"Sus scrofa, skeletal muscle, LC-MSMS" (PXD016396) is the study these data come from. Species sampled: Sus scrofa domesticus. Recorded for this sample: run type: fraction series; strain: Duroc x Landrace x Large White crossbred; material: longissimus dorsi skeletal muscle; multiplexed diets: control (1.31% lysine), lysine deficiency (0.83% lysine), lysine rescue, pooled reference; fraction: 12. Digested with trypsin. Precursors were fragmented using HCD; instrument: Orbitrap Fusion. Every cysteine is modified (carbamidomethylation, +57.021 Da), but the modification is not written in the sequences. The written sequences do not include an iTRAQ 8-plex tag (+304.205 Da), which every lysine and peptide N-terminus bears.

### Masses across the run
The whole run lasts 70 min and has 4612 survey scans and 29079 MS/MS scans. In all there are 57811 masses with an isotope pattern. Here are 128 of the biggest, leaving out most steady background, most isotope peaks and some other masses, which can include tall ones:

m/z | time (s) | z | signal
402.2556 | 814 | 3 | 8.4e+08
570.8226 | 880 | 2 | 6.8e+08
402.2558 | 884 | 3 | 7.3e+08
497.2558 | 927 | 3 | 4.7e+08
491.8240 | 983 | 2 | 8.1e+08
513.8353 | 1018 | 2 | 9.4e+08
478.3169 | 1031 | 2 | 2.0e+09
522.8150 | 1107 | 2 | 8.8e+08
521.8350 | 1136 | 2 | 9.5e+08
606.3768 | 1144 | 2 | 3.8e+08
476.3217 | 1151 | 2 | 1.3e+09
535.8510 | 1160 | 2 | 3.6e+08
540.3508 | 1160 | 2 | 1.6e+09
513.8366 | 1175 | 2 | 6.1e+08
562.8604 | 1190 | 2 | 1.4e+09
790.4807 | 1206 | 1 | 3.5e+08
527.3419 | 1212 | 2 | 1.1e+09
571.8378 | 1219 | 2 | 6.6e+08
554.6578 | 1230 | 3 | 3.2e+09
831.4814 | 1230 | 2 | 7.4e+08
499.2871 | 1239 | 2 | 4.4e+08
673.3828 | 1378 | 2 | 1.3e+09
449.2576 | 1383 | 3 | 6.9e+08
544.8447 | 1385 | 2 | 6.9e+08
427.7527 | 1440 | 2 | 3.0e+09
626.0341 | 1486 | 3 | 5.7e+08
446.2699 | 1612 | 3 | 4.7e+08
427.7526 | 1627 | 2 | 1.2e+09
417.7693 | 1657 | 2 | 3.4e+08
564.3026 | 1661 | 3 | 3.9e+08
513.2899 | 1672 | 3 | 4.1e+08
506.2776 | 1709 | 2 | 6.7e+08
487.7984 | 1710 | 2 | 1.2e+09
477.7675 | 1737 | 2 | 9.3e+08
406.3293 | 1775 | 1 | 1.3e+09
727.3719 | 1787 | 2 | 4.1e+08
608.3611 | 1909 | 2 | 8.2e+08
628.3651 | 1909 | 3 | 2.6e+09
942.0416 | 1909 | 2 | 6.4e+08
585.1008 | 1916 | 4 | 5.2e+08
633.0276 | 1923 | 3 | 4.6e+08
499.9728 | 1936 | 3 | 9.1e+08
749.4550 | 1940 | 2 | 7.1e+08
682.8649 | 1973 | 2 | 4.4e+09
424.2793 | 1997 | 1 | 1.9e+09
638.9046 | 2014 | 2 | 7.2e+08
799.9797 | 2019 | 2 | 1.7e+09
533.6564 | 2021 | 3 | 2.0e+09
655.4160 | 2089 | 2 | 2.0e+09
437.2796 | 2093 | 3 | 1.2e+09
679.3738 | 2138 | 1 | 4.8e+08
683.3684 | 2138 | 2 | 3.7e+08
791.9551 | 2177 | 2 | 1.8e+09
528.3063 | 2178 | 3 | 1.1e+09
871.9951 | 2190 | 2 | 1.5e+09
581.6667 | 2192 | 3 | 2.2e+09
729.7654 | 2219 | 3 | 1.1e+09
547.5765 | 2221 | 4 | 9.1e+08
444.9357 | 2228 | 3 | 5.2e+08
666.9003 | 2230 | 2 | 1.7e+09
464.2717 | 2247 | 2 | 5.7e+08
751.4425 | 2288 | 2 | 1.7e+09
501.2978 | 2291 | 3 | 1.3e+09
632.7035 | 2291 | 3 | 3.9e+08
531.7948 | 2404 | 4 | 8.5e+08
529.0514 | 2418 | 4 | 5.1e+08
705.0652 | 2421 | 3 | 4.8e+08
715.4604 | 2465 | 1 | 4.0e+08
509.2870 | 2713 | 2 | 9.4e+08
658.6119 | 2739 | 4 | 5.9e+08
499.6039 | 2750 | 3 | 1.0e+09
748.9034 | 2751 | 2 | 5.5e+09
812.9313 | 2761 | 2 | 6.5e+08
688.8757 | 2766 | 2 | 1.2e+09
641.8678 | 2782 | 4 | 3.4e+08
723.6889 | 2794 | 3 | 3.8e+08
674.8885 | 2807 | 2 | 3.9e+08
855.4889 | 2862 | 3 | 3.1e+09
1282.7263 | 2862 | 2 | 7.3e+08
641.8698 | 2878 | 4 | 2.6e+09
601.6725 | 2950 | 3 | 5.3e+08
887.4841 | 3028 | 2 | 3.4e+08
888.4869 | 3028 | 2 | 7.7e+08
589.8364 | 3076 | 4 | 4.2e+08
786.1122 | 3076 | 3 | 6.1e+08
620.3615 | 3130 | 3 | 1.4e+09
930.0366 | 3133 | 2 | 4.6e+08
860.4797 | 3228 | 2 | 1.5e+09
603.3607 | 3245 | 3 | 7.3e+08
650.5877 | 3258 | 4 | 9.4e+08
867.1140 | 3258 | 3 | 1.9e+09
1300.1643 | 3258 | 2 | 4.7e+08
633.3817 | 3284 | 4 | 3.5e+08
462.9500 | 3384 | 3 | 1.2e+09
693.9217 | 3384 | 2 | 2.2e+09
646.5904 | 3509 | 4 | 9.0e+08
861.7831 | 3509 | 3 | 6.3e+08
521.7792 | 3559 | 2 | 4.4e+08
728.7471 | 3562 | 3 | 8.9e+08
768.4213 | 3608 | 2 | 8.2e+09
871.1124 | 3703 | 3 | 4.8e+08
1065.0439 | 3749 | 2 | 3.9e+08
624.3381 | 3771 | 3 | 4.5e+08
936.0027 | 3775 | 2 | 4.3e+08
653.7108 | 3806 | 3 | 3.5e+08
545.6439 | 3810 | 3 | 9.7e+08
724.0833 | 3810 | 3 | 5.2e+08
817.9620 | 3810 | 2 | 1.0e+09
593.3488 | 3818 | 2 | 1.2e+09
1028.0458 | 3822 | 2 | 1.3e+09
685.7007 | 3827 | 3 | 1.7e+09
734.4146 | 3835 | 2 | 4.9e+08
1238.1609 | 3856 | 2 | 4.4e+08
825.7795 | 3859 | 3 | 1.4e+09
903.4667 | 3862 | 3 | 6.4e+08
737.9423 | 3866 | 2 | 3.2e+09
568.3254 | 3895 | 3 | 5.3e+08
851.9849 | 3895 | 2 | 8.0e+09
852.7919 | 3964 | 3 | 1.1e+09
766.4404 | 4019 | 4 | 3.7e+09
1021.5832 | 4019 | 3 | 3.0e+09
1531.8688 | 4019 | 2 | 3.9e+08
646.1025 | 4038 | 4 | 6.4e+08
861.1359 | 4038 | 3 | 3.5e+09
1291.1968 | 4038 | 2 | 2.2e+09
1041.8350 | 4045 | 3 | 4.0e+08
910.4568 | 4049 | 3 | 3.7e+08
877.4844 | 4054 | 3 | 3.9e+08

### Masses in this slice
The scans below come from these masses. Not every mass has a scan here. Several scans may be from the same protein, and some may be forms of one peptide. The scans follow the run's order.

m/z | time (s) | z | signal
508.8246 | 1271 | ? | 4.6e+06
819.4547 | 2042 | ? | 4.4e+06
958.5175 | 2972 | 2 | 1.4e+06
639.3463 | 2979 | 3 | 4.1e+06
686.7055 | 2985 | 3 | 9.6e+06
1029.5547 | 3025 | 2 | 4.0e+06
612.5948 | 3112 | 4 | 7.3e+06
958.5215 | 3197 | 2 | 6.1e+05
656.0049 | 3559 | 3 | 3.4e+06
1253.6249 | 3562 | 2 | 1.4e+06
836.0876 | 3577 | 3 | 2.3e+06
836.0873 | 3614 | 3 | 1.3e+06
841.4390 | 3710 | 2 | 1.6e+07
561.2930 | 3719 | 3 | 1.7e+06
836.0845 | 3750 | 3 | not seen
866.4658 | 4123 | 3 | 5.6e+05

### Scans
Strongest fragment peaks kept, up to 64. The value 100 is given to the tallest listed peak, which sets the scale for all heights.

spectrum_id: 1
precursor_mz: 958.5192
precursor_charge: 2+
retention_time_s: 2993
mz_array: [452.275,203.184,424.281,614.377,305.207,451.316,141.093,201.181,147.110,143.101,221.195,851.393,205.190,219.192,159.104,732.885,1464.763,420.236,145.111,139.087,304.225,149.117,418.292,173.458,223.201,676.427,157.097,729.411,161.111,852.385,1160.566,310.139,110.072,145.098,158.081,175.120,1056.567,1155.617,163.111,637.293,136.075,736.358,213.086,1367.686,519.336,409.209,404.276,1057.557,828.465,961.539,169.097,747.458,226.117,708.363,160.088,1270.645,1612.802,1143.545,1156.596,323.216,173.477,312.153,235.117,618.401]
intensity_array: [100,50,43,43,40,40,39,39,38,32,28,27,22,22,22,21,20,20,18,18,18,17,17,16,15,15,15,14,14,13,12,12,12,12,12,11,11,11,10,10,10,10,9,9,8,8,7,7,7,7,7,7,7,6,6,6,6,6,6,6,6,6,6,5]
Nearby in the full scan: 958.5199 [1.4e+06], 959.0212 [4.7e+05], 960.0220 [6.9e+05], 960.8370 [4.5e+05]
Candidate peptides:
1. FPPDVGGNVDYK 0.99
Peak labels: 136.08 Imm-Y, 310.14 internal PPD, 312.15 internal PDV, 424.28 a1, 451.32 y1, 452.28 b1, 614.38 y2, 618.40 a3, 729.41 y3, 732.89 y11++, 828.47 y4, 1056.57 y7, 1155.62 y8, 1270.65 y9, 1367.69 y10, 1464.76 y11

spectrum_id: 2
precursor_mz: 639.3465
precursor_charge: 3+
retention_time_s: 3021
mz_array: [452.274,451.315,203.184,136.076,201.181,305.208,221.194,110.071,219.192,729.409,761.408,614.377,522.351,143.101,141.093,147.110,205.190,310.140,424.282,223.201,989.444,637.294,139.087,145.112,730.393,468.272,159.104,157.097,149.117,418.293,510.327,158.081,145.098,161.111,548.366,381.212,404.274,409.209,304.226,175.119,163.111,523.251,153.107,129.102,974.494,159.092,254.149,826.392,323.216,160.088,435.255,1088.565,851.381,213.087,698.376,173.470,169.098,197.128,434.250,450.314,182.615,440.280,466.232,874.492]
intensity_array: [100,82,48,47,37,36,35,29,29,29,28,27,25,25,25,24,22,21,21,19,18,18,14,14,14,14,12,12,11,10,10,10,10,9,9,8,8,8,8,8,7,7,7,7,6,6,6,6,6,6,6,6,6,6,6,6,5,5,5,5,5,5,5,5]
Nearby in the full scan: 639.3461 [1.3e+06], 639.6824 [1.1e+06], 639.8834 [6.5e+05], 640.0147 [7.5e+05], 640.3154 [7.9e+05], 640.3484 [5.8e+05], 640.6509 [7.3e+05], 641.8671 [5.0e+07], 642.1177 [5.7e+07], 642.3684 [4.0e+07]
The same neutral mass as scan 1, at another charge and at about the same time. The peaks in common include scan 1's b1, y1, y2 and y3.
Candidate peptides:
1. FPPDVGGNVDYK 0.99
Peak labels: 136.08 Imm-Y, 310.14 internal PPD, 424.28 a1, 451.32 y1, 452.27 b1, 523.25 internal PPDVGG, 614.38 y2, 729.41 y3, 761.41 b4, 1088.57 b8

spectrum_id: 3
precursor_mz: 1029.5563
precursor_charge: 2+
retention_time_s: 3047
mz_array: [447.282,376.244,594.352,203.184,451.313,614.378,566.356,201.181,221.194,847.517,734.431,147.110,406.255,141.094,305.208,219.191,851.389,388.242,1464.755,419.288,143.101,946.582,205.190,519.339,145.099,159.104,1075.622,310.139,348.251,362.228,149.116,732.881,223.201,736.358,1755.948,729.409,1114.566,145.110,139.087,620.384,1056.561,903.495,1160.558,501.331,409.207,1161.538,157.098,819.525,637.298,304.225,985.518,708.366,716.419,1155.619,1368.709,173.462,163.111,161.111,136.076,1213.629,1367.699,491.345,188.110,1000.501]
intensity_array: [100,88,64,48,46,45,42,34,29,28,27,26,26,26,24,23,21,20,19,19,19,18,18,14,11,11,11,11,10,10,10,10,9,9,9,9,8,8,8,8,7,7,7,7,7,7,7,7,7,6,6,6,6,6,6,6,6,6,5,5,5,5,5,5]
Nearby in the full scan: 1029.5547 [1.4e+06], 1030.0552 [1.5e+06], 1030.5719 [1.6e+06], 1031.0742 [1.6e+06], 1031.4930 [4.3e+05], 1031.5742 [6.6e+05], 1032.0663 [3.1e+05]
Relative to scan 1, the neutral mass is about 142.07 Da heavier. The peaks in common include scan 1's y1, y2, y3, y7, y8, y10, y11 and y11++. Shifted by that mass: that scan's b1 to 594.35 (b3 here).
Candidate peptides:
1. AAFPPDVGGNVDYK 0.99
Peak labels: 136.08 Imm-Y, 157.10 internal VG, 305.21 tag ion, 310.14 internal PPD, 348.25 a1, 376.24 b1, 409.21 internal PPDV, 419.29 a2, 447.28 b2, 451.31 y1, 566.36 a3, 594.35 b3, 614.38 y2, 729.41 y3, 732.88 y11++, 903.50 b6, 1056.56 y7, 1155.62 y8, 1213.63 b10-NH3, 1367.70 y10, 1368.71 y10 M+1, 1464.76 y11

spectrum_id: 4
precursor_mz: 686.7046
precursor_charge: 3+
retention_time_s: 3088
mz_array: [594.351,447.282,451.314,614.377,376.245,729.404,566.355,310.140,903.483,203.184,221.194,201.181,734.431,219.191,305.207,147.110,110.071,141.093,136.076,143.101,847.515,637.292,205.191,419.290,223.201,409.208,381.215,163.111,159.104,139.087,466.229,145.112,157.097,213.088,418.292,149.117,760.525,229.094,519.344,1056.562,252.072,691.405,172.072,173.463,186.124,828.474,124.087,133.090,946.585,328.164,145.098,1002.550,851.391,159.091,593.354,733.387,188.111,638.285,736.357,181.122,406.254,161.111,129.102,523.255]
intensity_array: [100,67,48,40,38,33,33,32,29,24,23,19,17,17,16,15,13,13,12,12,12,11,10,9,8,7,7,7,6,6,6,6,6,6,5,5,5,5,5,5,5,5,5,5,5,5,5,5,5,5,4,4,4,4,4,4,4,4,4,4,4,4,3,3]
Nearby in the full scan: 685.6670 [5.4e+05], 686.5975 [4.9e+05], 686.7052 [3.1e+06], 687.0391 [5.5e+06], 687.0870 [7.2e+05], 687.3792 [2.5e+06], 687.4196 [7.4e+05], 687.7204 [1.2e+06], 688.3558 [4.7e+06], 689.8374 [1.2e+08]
The same neutral mass as scan 3, at another charge. Shared peaks include scan 3's b1, b2, b3, b6, y1, y2, y3 and y7.
Candidate peptides:
1. AAFPPDVGGNVDYK 0.99
Peak labels: 129.10 internal VG-CO, 136.08 Imm-Y, 157.10 internal VG, 172.07 internal GN, 213.09 internal PD, 229.09 internal GGN, 310.14 internal PPD, 376.25 b1, 409.21 internal PPDV, 419.29 a2, 447.28 b2, 451.31 y1, 466.23 internal PPDVG, 566.36 a3, 594.35 b3, 614.38 y2, 691.41 b4, 729.40 y3, 828.47 y4, 903.48 b6, 1002.55 b7, 1056.56 y7

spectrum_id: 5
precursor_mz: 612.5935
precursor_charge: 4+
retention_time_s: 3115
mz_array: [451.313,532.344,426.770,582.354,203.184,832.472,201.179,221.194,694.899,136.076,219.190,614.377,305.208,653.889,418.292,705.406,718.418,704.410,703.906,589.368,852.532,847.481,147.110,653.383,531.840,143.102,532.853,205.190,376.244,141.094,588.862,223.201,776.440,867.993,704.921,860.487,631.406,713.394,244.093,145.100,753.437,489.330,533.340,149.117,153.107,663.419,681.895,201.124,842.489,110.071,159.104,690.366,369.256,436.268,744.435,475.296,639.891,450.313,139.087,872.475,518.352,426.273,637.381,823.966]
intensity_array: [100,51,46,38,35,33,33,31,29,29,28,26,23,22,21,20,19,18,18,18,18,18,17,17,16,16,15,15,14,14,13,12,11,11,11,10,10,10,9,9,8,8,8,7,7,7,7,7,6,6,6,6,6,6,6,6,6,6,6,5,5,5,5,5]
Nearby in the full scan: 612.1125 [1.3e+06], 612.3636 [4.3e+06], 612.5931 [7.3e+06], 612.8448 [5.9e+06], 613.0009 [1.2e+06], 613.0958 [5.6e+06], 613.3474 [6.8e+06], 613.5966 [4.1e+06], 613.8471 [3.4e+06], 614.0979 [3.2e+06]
Candidate peptides:
1. LNVKNEELDAMMK 0.99
Peak labels: 418.29 b1, 451.31 y1, 532.34 b2, 582.35 y2, 589.37 b5++, 614.38 b3-NH3, 631.41 b3, 653.89 b6++, 713.39 y3, 718.42 b7++, 823.97 b9-NH3++, 832.47 b9++, 867.99 b10++

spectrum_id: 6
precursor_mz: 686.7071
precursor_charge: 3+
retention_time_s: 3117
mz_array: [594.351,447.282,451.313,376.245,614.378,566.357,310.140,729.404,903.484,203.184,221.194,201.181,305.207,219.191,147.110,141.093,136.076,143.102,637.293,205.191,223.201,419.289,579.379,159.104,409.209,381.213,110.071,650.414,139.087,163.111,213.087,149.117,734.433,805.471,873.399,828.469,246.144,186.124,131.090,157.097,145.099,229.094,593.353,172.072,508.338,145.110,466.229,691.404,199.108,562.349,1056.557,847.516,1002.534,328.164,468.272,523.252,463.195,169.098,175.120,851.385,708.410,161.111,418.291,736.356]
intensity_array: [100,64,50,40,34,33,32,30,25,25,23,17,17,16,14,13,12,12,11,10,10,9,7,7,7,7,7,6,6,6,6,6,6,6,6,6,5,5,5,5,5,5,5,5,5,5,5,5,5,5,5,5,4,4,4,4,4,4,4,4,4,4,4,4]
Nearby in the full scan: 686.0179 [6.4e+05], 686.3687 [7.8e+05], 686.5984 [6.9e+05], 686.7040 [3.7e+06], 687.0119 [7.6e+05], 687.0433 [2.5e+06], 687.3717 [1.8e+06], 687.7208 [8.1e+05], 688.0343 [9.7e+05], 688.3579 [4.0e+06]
Same neutral mass as scan 3, at another charge. Recurring here: that scan's b1, b2, b3, b6, y1, y2, y3 and y7.
Candidate peptides:
1. AAFPPDVGGNVDYK 0.99
Peak labels: 136.08 Imm-Y, 157.10 internal VG, 172.07 internal GN, 213.09 internal PD, 229.09 internal GGN, 310.14 internal PPD, 376.25 b1, 419.29 a2, 447.28 b2, 451.31 y1, 466.23 internal PPDVG, 566.36 a3, 594.35 b3, 614.38 y2, 691.40 b4, 729.40 y3, 828.47 y4, 903.48 b6, 1056.56 y7

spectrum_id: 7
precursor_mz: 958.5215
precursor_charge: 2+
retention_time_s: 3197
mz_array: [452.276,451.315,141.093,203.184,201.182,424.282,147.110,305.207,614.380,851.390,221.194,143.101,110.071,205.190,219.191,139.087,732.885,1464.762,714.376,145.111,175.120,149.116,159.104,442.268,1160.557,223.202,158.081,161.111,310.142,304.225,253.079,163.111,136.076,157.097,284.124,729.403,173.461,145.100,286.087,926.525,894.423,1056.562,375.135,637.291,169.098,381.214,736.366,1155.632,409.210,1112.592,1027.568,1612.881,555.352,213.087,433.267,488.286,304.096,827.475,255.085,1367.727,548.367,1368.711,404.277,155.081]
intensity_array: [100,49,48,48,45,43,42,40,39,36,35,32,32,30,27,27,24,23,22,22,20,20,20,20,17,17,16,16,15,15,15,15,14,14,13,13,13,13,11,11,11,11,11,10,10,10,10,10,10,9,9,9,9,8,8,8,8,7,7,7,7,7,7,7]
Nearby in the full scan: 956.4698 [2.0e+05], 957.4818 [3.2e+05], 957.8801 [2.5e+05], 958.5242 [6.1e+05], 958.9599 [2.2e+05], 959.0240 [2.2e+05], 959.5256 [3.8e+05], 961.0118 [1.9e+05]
Same precursor as scan 1, but 3 min later. The peaks in common include scan 1's b1, y1, y2, y3, y7, y8, y11 and y11++.
Candidate peptides:
1. FPPDVGGNVDYK 0.99
Peak labels: 136.08 Imm-Y, 310.14 internal PPD, 409.21 internal PPDV, 424.28 a1, 451.32 y1, 452.28 b1, 614.38 y2, 729.40 y3, 732.89 y11++, 1056.56 y7, 1155.63 y8, 1464.76 y11

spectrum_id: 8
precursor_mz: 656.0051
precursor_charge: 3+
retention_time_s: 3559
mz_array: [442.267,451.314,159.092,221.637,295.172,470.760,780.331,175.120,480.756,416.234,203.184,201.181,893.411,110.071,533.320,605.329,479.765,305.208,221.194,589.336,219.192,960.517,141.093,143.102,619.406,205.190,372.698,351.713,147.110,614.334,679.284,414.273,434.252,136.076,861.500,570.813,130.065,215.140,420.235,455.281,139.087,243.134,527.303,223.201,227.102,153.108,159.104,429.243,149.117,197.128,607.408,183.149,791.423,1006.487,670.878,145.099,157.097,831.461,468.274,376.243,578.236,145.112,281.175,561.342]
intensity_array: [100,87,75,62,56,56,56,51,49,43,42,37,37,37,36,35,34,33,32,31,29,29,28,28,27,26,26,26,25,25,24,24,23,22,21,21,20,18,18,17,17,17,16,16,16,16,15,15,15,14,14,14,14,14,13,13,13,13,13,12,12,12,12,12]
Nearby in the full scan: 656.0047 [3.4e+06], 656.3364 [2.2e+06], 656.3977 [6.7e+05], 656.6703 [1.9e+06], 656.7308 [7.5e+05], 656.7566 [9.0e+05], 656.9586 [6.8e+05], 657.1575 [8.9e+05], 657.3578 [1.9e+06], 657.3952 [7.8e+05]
Candidate peptides:
1. HFLEELLTTQCDR 0.99
Peak labels: 110.07 Imm-H, 175.12 y1, 221.64 b1++, 295.17 b2++, 351.71 b3++, 414.27 a1, 416.23 b4++, 442.27 b1, 480.76 b5++, 561.34 a2, 578.24 y4, 589.34 b2, 679.28 y5, 780.33 y6, 831.46 b4, 893.41 y7, 960.52 b5, 1006.49 y8

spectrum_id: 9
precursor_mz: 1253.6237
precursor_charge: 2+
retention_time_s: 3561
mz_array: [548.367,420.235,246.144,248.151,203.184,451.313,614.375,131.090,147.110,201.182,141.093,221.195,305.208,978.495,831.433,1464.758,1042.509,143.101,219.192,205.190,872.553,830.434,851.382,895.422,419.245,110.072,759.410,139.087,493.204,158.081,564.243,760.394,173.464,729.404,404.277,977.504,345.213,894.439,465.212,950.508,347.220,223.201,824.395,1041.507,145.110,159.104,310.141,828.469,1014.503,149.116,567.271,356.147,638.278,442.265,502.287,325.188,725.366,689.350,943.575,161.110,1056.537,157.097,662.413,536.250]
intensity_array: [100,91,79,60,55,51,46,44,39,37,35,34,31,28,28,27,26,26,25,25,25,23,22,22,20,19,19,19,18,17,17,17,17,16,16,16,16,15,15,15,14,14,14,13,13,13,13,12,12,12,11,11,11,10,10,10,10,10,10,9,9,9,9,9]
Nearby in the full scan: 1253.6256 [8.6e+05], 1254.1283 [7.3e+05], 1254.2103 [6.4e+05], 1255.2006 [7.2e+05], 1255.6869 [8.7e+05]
Compared with scan 6, this peptide measures about 448.13 Da heavier. Shared peaks include that scan's y1, y2, y3, y4 and y7. Shifted by that mass: that scan's b1 to 824.40 (b4 here), b2 to 895.42 (b5 here).
Candidate peptides:
1. N[Deamidated]M[Oxidation]WAAFPPDVGGNVDYK 0.98
Peak labels: 420.24 b1, 451.31 y1, 567.27 b2, 614.38 y2, 689.35 b3-CH4SO, 725.37 a3, 729.40 y3, 824.40 b4, 828.47 y4, 895.42 b5, 978.50 b6-CH4SO, 1042.51 b6, 1056.54 y7, 1464.76 y11

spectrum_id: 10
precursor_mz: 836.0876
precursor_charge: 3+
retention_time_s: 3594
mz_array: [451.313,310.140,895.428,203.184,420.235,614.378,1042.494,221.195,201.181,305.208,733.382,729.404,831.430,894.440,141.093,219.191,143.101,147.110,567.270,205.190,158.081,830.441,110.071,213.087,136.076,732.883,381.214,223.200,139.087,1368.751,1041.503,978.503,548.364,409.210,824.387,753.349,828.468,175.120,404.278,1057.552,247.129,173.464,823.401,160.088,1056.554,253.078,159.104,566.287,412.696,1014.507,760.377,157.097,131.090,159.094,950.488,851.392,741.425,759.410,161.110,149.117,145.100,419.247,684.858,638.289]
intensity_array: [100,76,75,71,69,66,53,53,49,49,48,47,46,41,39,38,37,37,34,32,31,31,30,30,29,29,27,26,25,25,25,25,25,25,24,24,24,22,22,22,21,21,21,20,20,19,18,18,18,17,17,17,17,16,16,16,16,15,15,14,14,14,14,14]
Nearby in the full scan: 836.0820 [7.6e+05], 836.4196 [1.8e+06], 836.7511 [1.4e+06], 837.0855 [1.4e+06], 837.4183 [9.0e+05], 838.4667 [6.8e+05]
The same neutral mass as scan 9, in a different charge state. Shared peaks include that scan's b4, b5, b6, y1, y2, y3, y4 and y7.
Candidate peptides:
1. N[Deamidated]M[Oxidation]WAAFPPDVGGNVDYK 0.99
Peak labels: 136.08 Imm-Y, 159.09 Imm-W, 310.14 internal PPD, 420.24 b1, 451.31 y1, 567.27 b2, 614.38 y2, 729.40 y3, 732.88 y11++, 733.38 y11++ M+1, 753.35 b3, 824.39 b4, 828.47 y4, 831.43 b5-CH4SO, 895.43 b5, 1042.49 b6, 1056.55 y7, 1057.55 y7 M+1

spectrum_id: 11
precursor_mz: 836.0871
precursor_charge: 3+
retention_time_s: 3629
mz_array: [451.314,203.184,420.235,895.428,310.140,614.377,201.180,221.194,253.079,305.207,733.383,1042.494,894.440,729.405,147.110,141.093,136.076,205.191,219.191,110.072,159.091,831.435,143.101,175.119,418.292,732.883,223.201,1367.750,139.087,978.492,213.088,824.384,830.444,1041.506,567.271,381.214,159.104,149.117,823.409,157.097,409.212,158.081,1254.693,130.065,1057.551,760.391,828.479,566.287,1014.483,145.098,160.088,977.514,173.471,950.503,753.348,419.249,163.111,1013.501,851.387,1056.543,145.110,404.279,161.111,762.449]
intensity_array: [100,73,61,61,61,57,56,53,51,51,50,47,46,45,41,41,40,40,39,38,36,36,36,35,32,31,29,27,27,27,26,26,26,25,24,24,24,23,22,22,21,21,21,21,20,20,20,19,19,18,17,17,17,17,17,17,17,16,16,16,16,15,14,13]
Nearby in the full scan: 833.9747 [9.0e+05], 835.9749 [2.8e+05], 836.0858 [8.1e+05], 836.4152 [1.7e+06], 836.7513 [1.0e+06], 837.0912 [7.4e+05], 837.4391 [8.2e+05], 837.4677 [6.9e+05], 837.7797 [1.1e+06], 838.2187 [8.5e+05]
Same precursor as scan 10. Recurring here: scan 10's b5, b6, y1, y2, y3, y4, y7 and y11++.
Candidate peptides:
1. N[Deamidated]M[Oxidation]WAAFPPDVGGNVDYK 0.98
Peak labels: 136.08 Imm-Y, 159.09 Imm-W, 310.14 internal PPD, 420.24 b1, 451.31 y1, 567.27 b2, 614.38 y2, 729.41 y3, 732.88 y11++, 733.38 y11++ M+1, 753.35 b3, 760.39 b4-CH4SO, 824.38 b4, 828.48 y4, 895.43 b5, 978.49 b6-CH4SO, 1042.49 b6, 1056.54 y7, 1057.55 y7 M+1

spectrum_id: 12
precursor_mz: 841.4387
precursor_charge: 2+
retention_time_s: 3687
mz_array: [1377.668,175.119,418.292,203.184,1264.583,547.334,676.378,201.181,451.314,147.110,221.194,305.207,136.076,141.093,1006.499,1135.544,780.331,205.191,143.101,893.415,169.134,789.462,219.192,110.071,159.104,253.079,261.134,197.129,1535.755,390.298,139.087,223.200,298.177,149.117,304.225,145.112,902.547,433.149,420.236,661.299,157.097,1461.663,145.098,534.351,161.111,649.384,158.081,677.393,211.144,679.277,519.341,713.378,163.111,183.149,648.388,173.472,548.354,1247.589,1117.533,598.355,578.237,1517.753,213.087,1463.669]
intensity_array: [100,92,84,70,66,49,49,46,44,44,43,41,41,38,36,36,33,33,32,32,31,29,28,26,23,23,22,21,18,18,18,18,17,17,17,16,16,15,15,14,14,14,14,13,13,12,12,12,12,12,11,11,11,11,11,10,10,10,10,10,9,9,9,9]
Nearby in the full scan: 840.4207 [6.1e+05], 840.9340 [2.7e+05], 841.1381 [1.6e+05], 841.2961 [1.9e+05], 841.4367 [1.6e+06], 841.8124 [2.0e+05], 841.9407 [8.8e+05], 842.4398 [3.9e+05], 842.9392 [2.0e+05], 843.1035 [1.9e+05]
Relative to scan 8, this peptide measures about 284.13 Da lighter. Recurring here: scan 8's y1, y4, y5, y6, y7 and y8. Moved by the same mass: that scan's b4 to 547.33 (b2 here), b5 to 676.38 (b3 here).
Candidate peptides:
1. LEELLTTQCDR 0.99
Peak labels: 175.12 y1, 390.30 a1, 418.29 b1, 433.15 y3-NH3, 519.34 a2, 547.33 b2, 578.24 y4, 648.39 a3, 676.38 b3, 679.28 y5, 780.33 y6, 789.46 b4, 893.42 y7, 902.55 b5, 1006.50 y8, 1117.53 y9-H2O, 1135.54 y9, 1264.58 y10

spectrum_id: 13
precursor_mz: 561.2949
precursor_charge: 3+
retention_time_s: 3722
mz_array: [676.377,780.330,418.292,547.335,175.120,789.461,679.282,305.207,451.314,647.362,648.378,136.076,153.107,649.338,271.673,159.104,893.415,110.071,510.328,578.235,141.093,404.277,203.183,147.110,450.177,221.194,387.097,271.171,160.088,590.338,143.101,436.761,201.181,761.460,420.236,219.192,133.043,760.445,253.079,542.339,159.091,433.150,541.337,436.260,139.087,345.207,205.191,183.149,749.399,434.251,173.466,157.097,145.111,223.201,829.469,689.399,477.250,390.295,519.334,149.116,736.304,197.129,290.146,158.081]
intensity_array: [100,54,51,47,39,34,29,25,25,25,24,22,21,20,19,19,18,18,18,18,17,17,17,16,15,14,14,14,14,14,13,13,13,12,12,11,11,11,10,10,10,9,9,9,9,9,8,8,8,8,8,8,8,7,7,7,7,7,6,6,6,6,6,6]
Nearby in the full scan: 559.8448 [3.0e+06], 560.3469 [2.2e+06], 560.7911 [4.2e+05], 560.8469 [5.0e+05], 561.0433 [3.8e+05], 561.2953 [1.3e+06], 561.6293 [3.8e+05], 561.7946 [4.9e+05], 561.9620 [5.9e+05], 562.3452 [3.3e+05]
The same neutral mass as scan 12, at another charge. Recurring here: that scan's b2, b3, b4, y1, y4, y5, y6 and y7.
Candidate peptides:
1. LEELLTTQCDR 0.99
Peak labels: 133.04 Imm-C(cam), 175.12 y1, 290.15 y2, 390.30 a1, 418.29 b1, 433.15 y3-NH3, 450.18 y3, 547.34 b2, 578.24 y4, 648.38 a3, 676.38 b3, 679.28 y5, 780.33 y6, 789.46 b4, 893.42 y7

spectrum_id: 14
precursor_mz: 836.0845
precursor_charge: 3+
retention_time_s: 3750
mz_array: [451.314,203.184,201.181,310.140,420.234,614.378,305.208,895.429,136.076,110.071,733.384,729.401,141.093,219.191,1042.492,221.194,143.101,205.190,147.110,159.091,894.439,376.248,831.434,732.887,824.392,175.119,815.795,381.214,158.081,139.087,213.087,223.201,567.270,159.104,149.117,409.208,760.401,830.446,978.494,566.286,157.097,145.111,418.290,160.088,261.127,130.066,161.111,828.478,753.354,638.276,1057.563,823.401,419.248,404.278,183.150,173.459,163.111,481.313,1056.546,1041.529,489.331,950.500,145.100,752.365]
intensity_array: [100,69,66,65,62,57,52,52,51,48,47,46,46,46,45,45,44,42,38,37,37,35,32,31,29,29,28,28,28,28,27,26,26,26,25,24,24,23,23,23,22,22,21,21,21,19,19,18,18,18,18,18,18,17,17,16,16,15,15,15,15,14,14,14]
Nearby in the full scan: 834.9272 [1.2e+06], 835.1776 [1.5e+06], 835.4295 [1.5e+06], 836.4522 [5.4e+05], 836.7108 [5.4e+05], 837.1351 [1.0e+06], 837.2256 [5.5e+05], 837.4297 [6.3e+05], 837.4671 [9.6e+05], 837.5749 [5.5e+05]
The same neutral mass as scan 9, at another charge, but 3 min later. The peaks in common include scan 9's b4, b5, b6, y1, y2, y3, y4 and y7.
Candidate peptides:
1. N[Deamidated]M[Oxidation]WAAFPPDVGGNVDYK 0.90
Peak labels: 136.08 Imm-Y, 159.09 Imm-W, 310.14 internal PPD, 409.21 internal PPDV, 420.23 b1, 451.31 y1, 567.27 b2, 614.38 y2, 729.40 y3, 732.89 y11++, 733.38 y11++ M+1, 753.35 b3, 824.39 b4, 828.48 y4, 895.43 b5, 978.49 b6-CH4SO, 1042.49 b6, 1056.55 y7

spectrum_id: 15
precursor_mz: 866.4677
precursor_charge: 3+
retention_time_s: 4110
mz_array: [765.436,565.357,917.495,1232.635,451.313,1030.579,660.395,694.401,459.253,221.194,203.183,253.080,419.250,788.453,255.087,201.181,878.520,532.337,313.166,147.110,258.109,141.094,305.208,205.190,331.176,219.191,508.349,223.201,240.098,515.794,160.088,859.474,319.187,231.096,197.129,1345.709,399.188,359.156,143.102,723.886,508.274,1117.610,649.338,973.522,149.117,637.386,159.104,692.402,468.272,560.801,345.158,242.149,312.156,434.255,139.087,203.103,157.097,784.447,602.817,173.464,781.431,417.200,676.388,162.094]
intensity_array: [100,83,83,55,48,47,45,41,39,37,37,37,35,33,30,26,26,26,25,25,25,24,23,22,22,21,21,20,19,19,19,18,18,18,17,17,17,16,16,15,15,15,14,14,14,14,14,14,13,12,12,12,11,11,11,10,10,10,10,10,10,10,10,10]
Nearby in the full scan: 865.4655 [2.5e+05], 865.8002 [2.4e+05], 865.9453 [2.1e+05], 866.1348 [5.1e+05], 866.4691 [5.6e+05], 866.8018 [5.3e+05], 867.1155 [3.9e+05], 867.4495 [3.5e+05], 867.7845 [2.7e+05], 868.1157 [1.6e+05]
Candidate peptides:
1. EASGPINFTVFLTMFGEK as its M+1 isotope 0.80
Peak labels: 434.26 b1, 451.31 y1, 637.39 y3, 649.34 b4, 784.45 y4, 859.47 b6, 917.50 y13-NH3++, 973.52 b7

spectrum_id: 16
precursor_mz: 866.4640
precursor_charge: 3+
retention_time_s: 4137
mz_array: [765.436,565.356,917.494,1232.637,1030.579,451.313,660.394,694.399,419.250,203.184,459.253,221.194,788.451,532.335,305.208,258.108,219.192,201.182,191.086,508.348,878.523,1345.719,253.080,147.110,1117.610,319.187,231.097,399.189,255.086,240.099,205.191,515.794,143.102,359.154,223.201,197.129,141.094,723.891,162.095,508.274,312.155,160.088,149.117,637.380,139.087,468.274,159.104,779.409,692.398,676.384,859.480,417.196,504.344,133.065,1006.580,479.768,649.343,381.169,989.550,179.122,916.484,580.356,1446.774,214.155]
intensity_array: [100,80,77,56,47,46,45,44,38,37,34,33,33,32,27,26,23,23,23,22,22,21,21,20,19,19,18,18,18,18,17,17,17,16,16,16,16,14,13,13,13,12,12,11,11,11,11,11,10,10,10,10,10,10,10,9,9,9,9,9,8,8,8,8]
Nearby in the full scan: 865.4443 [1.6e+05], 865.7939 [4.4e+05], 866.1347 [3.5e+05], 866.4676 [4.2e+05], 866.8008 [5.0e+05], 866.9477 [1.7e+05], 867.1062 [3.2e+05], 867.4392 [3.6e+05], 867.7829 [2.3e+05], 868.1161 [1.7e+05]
Candidate peptides:
1. EASGPINFTVFLTMFGEK as its M+1 isotope 0.30
2. EASGPIN[Deamidated]FTVFLTMFGEK 0.15
The 1 Da shift has two readings: isotope or deamidation.
Peak labels for the leading candidate: 451.31 y1, 580.36 y2, 637.38 y3, 649.34 b4, 859.48 b6, 917.49 y13-NH3++

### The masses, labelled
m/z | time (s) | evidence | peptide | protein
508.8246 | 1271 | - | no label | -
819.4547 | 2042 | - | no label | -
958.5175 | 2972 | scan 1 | FPPDVGGNVDYK | HUMMLC2B
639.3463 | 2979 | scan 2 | FPPDVGGNVDYK | HUMMLC2B
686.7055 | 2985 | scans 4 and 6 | AAFPPDVGGNVDYK | HUMMLC2B
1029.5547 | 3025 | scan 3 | AAFPPDVGGNVDYK | HUMMLC2B
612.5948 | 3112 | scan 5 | LNVKNEELDAMMK | HUMMLC2B
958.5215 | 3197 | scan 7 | FPPDVGGNVDYK | HUMMLC2B
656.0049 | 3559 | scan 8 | HFLEELLTTQCDR | HUMMLC2B
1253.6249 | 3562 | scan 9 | N[Deamidated]M[Oxidation]WAAFPPDVGGNVDYK | HUMMLC2B
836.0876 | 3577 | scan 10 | N[Deamidated]M[Oxidation]WAAFPPDVGGNVDYK | HUMMLC2B
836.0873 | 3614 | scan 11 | N[Deamidated]M[Oxidation]WAAFPPDVGGNVDYK | HUMMLC2B
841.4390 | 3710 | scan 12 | LEELLTTQCDR | HUMMLC2B
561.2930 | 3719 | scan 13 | LEELLTTQCDR | HUMMLC2B
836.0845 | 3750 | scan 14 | N[Deamidated]M[Oxidation]WAAFPPDVGGNVDYK | HUMMLC2B
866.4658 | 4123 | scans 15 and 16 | EASGPINFTVFLTMFGEK as its M+1 isotope (uncertain) | HUMMLC2B, if the peptide is right

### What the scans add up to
- Scans 1, 2, 3, 4, 5, 6, 7, 8, 9, 10, 11, 12, 13 and 14: 6 peptides of HUMMLC2B (HUMMLC2B, A1XQT5). These scans cover residues 60-72, 118-130 and 138-154 of its 169 residues. Scans 15 and 16 may belong here too.